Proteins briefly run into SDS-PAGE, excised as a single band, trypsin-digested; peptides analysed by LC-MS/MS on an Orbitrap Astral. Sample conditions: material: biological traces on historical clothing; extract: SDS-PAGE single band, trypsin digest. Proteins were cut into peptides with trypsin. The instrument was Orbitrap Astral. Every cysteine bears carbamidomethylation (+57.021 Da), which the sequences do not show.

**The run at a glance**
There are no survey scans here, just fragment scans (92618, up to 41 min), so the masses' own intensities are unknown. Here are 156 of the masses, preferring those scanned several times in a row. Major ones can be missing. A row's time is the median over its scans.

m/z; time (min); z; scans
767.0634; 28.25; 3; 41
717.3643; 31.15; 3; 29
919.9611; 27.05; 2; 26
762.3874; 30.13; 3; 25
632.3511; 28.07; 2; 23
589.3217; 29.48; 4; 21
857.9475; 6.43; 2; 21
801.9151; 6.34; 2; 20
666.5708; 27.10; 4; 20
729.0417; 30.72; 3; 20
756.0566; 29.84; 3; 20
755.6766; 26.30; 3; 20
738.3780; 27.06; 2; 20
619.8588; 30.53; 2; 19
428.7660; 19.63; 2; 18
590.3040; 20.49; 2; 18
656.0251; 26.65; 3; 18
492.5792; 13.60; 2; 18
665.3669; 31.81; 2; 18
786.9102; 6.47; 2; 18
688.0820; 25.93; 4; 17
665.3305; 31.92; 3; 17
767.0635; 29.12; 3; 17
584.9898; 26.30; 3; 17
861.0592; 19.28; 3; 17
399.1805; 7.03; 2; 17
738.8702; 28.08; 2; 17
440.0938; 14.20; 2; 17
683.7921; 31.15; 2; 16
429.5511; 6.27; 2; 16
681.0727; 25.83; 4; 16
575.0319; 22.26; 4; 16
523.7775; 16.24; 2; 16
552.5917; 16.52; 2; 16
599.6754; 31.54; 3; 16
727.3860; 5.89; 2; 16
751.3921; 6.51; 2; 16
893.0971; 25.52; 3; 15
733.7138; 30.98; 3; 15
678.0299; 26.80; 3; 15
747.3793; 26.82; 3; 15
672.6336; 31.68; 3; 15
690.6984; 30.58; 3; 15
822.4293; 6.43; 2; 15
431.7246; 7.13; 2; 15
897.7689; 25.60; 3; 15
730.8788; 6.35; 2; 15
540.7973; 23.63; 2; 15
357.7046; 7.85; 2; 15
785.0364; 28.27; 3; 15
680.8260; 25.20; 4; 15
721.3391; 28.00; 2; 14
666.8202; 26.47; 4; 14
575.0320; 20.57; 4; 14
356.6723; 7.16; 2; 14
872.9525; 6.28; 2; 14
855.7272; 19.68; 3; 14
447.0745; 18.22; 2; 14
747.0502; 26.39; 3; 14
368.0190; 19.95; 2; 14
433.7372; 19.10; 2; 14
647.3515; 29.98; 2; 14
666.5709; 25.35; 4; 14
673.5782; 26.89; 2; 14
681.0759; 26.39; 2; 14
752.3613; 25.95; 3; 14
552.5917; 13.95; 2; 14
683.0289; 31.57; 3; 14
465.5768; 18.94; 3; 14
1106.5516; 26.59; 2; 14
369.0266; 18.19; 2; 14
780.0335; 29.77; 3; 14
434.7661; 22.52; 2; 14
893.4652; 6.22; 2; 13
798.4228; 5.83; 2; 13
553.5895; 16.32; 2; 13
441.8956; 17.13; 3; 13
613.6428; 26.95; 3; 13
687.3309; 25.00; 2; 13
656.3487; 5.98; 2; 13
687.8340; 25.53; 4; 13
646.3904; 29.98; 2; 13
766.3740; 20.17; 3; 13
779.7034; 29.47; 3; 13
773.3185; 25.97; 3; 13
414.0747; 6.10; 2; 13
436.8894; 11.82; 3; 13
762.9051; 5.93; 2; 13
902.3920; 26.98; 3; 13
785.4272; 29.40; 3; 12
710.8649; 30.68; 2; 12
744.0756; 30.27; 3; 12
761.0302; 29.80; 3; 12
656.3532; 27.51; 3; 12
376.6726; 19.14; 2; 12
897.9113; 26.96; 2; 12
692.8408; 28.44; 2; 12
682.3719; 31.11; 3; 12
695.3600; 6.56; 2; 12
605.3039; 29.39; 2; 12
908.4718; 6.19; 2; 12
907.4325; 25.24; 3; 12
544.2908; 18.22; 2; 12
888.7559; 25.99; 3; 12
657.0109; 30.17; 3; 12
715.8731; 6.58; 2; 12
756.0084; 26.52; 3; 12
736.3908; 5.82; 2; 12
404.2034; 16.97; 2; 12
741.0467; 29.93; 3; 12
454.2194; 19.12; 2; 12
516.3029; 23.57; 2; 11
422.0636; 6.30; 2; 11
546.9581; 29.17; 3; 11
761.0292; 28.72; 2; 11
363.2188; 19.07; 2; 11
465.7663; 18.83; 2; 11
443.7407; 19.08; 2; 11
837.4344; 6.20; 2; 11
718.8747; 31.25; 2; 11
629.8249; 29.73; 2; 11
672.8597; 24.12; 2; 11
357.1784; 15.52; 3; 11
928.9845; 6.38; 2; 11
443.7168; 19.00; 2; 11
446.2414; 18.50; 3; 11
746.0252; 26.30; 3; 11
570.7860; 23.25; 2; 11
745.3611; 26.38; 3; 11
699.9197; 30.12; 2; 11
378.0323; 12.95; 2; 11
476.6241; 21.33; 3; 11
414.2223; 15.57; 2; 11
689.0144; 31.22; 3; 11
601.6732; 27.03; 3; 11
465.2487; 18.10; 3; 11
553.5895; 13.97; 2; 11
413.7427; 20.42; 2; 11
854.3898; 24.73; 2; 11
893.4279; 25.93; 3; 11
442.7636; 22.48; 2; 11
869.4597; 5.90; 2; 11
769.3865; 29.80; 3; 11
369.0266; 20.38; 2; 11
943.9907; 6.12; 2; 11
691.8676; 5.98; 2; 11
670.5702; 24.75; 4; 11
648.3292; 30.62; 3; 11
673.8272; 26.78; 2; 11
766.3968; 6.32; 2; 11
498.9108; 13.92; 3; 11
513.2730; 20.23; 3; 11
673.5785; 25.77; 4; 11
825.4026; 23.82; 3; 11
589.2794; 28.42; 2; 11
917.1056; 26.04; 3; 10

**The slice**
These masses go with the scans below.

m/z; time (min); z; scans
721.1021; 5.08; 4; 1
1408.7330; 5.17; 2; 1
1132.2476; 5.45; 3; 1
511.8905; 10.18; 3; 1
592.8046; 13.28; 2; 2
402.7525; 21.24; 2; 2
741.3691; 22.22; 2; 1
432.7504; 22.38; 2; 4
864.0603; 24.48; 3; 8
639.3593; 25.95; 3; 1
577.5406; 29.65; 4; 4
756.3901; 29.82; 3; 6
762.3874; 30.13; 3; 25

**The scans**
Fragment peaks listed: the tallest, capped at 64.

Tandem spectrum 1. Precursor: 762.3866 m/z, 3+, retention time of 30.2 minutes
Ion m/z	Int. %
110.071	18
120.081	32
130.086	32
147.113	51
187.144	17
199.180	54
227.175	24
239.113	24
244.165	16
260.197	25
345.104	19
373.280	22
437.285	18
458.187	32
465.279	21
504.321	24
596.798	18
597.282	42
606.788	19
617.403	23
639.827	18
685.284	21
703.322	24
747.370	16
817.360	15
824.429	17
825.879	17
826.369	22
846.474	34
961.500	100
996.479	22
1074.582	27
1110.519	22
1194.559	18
Top candidate: IITHPN(+0.98)FN(+0.98)GNTLDNDIMLIK
Assignment confidence: very likely
Peak annotations: 110.071 H immonium, 120.081 F immonium, 130.086 y1-NH3, 147.113 y1, 187.144 y3^2+, 199.180 a2, 227.175 b2, 239.113 internal-TH, 260.197 y2, 345.104 internal-DND, 373.280 y3, 437.285 a4, 458.187 internal-LDND, 465.279 b4, 504.321 y4, 597.282 b11-H2O^2+, 617.403 y5, 824.429 b7, 825.879 b15-H2O^2+, 826.369 b15-NH3^2+, 846.474 y7, 961.500 y8, 996.479 b9, 1074.582 y9, 1110.519 b10

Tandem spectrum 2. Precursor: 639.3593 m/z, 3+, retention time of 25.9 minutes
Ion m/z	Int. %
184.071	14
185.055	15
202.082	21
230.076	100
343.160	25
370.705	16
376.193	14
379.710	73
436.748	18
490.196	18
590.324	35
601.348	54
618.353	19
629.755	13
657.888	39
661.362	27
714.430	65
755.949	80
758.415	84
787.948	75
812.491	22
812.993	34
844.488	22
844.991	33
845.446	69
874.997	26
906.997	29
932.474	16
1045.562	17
Top candidate: MLGQKLSIVTDKPQTTR
Assignment confidence: long shot
Peak annotations: 370.705 b7-H2O^2+, 379.710 b7^2+, 657.888 b12^2+, 758.415 b7, 845.446 y7, 1045.562 y9

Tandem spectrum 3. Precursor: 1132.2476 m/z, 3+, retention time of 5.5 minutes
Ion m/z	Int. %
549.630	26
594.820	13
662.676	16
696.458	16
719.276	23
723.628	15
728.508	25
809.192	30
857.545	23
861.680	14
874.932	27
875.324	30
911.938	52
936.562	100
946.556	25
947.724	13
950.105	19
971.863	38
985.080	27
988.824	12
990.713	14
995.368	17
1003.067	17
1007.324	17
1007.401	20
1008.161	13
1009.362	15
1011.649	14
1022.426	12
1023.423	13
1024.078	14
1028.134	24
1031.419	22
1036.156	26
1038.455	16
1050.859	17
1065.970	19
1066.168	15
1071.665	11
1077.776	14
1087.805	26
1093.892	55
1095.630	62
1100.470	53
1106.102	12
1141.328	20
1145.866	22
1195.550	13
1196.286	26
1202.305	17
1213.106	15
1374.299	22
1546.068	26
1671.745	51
Top candidate: LLLSLTQESQSEEIDCNDKDLFKAVDAALK isolated at M+1
Assignment confidence: toss-up
Peak annotations: 911.938 y16^2+

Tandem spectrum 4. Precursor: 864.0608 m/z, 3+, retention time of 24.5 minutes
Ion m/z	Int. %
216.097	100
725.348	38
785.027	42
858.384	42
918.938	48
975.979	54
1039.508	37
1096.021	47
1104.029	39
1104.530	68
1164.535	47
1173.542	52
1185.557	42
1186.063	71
Top candidate: RSTSSFSCLSRHGGGGGGFGGGGFGSR isolated at M+1
Assignment confidence: long shot
Peak annotations: 1164.535 b25^2+, 1173.542 y25^2+

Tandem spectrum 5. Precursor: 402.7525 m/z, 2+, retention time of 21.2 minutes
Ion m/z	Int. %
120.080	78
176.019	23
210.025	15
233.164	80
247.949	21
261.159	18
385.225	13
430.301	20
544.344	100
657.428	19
Top candidate: FINALVK
Assignment confidence: long shot
Not ruled out: FLNLVAK [long shot]; FLGLINK [long shot]
Peak annotations, assuming the first: 120.080 F immonium, 233.164 a2, 261.159 b2, 430.301 y4, 544.344 y5, 657.428 y6

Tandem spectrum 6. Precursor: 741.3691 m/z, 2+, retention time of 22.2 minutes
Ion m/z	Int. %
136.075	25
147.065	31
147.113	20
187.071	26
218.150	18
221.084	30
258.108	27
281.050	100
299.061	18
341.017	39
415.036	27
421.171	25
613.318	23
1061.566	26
Top candidate: DAAYMNKVELEAK
Assignment confidence: very likely
Peak annotations: 136.075 Y immonium, 147.113 y1, 187.071 b2, 218.150 y2, 258.108 b3, 421.171 b4, 1061.566 y9

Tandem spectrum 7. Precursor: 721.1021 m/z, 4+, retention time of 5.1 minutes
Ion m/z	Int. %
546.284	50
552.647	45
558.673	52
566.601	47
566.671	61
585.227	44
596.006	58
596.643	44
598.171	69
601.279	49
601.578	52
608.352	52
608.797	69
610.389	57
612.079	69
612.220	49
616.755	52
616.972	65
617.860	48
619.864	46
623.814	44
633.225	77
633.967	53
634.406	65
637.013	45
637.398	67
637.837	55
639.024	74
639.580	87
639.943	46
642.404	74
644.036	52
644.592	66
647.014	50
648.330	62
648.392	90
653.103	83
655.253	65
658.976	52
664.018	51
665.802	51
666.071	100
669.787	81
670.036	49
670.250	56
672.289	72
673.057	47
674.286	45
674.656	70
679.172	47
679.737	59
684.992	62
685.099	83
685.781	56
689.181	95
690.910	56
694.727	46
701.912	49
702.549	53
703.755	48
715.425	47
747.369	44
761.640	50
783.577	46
Top candidate: AGVAVADIEKLTVWGN(+0.98)HSPTM(+15.99)YADYR
Assignment confidence: toss-up
Peak annotations: none

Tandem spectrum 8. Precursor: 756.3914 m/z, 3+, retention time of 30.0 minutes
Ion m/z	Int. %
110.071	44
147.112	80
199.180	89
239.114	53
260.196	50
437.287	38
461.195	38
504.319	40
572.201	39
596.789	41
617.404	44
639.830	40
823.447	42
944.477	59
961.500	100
Top candidate: QILSDFKELTGIDMNVSDLK isolated at M+1
Assignment confidence: toss-up
Peak annotations: 147.112 y1, 260.196 y2, 596.789 y11^2+, 944.477 b8-NH3, 961.500 b8

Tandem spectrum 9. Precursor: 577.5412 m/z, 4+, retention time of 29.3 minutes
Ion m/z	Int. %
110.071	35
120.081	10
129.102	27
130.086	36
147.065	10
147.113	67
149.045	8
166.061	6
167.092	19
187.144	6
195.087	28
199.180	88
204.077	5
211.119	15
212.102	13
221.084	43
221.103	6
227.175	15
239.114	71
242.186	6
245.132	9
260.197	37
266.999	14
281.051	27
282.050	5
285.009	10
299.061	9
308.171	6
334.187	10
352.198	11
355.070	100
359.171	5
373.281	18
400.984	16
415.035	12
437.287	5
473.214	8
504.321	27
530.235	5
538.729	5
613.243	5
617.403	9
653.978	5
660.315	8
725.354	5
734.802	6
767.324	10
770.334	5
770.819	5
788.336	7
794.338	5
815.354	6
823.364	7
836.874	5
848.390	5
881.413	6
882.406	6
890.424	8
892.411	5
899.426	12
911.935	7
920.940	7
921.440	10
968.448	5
Top candidate: IITHPNFNGNTLDNDIMLIK with an aluminium ion in place of three protons (+23.958 Da) (unlocalised)
Assignment confidence: toss-up
Peak annotations: 110.071 H immonium, 120.081 F immonium, 129.102 y1-H2O, 130.086 y1-NH3, 147.113 y1, 187.144 y3^2+, 199.180 a2, 227.175 b2, 242.186 y2-H2O, 260.197 y2, 334.187 internal-ITH-H2O, 352.198 internal-ITH, 359.171 internal-PNF, 373.281 y3, 473.214 internal-PNFN, 504.321 y4, 530.235 internal-PNFNG, 617.403 y5, 836.874 b15-H2O^2+

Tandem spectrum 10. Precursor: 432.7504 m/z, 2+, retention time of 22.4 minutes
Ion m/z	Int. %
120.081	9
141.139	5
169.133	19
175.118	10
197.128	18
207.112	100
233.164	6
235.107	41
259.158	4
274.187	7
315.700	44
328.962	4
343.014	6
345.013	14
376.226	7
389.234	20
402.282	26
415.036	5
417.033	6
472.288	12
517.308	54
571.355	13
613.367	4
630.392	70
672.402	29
Top candidate: SFIDKVR
Assignment confidence: near certain
Peak annotations: 120.081 F immonium, 175.118 y1, 207.112 a2, 235.107 b2, 259.158 y4^2+, 274.187 y2, 315.700 y5^2+, 389.234 y6^2+, 402.282 y3, 517.308 y4, 613.367 y5-NH3, 630.392 y5

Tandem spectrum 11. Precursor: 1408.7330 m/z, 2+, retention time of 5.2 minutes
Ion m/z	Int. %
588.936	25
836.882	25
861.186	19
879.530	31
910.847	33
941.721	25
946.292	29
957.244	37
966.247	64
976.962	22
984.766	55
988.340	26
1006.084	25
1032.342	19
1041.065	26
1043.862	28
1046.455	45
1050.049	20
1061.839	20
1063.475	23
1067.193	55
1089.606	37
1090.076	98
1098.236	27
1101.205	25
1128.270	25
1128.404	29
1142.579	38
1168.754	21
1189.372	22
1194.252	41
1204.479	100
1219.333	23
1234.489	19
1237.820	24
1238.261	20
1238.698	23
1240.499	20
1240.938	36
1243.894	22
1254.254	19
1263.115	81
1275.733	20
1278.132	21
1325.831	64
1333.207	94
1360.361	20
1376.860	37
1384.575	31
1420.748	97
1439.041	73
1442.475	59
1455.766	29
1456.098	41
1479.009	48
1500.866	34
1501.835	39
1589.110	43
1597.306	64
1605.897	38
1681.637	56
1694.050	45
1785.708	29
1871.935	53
Top candidate: QDVKTWGDLGLTGDWAKKPVQLFGR isolated at M+1
Assignment confidence: long shot
Not ruled out: QDVKTWGDLGLTGDWAKKPVQ(+0.98)LFGR [long shot]
Peak annotations, assuming the first: 1090.076 b20-NH3^2+, 1501.835 y13, 1871.935 b17

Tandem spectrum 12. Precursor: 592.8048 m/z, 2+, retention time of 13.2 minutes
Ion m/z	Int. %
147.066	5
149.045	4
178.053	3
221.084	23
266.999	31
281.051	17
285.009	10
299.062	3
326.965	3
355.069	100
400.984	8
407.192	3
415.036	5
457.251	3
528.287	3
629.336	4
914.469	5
Top candidate: AAQGDITAPGGAR
Assignment confidence: very likely
Peak annotations: 457.251 y5, 528.287 y6, 629.336 y7, 914.469 y10

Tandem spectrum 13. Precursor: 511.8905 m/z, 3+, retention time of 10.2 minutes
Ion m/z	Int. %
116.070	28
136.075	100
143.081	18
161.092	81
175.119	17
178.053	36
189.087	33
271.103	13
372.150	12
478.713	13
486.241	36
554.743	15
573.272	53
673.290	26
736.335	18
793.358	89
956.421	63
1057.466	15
Top candidate: TSGGSSTYGYSSSHR
Assignment confidence: near certain
Peak annotations: 136.075 Y immonium, 161.092 a2, 175.119 y1, 189.087 b2, 372.150 b5-H2O, 478.713 y8^2+, 486.241 y4, 573.272 y5, 673.290 y13^2+, 736.335 y6, 793.358 y7, 956.421 y8, 1057.466 y9

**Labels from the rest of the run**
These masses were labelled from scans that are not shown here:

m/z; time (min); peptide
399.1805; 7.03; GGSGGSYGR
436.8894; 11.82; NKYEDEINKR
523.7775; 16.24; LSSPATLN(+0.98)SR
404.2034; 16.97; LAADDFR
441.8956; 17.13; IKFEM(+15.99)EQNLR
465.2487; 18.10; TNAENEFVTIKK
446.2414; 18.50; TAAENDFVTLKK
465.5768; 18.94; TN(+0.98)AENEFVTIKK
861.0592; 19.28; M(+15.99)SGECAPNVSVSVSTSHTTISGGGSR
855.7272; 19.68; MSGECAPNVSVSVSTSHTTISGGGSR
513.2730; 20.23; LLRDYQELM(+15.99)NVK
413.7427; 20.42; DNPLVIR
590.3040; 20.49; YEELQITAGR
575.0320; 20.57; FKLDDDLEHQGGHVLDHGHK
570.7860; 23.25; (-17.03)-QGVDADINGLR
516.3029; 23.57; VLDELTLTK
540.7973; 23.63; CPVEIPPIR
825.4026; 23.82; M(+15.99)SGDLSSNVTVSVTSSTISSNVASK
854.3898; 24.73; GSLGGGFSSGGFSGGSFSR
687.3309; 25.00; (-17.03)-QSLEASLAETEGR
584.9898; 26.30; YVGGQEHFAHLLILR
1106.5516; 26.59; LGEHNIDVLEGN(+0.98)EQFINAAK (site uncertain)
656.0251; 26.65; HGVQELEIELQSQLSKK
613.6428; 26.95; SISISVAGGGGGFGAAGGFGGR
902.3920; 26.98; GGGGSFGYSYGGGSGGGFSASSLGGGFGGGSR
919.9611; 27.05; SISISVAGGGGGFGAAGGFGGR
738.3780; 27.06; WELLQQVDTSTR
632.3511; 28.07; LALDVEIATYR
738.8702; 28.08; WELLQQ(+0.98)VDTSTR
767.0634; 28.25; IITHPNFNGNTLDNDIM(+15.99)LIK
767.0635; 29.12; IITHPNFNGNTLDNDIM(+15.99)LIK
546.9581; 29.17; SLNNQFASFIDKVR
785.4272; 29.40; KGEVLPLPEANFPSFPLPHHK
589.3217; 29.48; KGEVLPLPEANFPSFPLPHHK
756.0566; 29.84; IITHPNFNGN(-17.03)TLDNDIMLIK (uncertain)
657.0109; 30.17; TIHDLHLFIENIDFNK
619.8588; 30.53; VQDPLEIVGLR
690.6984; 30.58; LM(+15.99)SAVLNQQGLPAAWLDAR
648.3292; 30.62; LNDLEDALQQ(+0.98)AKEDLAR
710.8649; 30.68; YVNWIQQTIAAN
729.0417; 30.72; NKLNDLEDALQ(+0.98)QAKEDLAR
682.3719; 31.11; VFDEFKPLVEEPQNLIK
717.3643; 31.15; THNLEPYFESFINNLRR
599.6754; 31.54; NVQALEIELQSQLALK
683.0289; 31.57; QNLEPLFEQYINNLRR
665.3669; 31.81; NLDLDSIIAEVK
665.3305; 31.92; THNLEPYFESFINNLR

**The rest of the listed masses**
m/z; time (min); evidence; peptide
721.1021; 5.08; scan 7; AGVAVADIEKLTVWGN(+0.98)HSPTM(+15.99)YADYR (only a guess)
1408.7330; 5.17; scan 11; QDVKTWGDLGLTGDWAKKPVQLFGR isolated at M+1 (only a guess)
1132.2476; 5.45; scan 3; LLLSLTQESQSEEIDCNDKDLFKAVDAALK isolated at M+1 (uncertain)
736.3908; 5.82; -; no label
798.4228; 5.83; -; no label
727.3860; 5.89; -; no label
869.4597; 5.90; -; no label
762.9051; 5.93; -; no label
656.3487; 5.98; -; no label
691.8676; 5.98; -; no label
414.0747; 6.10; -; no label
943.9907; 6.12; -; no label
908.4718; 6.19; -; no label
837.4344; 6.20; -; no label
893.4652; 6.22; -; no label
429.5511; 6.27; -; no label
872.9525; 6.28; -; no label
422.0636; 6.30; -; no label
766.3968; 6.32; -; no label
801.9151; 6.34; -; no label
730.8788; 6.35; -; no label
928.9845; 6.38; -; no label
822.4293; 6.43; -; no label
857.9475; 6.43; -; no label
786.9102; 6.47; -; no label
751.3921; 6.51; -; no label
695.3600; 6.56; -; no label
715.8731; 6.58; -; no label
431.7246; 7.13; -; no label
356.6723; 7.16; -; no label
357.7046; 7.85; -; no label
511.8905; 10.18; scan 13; TSGGSSTYGYSSSHR
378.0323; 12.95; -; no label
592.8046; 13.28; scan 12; AAQGDITAPGGAR
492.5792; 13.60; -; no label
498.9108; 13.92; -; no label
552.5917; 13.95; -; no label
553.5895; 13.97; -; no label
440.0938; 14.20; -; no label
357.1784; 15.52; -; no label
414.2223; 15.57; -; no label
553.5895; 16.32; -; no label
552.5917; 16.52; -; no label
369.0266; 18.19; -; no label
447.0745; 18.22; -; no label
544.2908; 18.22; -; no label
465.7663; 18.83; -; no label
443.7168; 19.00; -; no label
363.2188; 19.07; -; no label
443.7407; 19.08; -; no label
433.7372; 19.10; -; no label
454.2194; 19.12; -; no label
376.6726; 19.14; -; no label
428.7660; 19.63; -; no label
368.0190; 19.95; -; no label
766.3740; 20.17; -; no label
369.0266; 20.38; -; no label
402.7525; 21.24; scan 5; FINALVK (only a guess)
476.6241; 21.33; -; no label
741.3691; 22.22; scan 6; DAAYMNKVELEAK
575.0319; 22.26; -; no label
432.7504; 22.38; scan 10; SFIDKVR
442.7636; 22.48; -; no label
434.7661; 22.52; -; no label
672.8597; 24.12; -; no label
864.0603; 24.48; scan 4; RSTSSFSCLSRHGGGGGGFGGGGFGSR isolated at M+1 (only a guess)
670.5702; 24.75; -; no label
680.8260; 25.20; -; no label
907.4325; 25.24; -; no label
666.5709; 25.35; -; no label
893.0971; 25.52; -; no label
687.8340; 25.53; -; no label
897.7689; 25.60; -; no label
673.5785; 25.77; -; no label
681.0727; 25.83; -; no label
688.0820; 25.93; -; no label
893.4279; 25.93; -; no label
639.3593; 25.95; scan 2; MLGQKLSIVTDKPQTTR (only a guess)
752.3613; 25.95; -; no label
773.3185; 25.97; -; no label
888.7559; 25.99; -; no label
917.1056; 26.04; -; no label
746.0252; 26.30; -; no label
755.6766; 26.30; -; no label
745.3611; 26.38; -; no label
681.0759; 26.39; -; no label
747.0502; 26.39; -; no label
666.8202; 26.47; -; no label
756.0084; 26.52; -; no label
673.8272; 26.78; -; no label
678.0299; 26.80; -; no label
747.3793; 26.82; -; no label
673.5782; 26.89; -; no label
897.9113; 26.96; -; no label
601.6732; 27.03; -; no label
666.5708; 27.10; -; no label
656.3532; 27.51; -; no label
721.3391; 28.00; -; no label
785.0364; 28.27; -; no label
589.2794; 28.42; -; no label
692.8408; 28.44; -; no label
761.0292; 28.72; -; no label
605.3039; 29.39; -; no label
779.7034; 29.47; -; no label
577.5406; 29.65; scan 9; IITHPNFNGNTLDNDIMLIK, carrying an aluminium ion in place of three protons (+23.958 Da) at an undetermined site (only a guess)
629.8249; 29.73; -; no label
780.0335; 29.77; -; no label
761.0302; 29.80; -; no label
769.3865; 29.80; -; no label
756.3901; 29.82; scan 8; QILSDFKELTGIDMNVSDLK isolated at M+1 (uncertain)
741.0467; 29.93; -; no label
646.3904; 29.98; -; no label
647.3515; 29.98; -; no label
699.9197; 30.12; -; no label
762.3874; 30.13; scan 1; IITHPN(+0.98)FN(+0.98)GNTLDNDIMLIK
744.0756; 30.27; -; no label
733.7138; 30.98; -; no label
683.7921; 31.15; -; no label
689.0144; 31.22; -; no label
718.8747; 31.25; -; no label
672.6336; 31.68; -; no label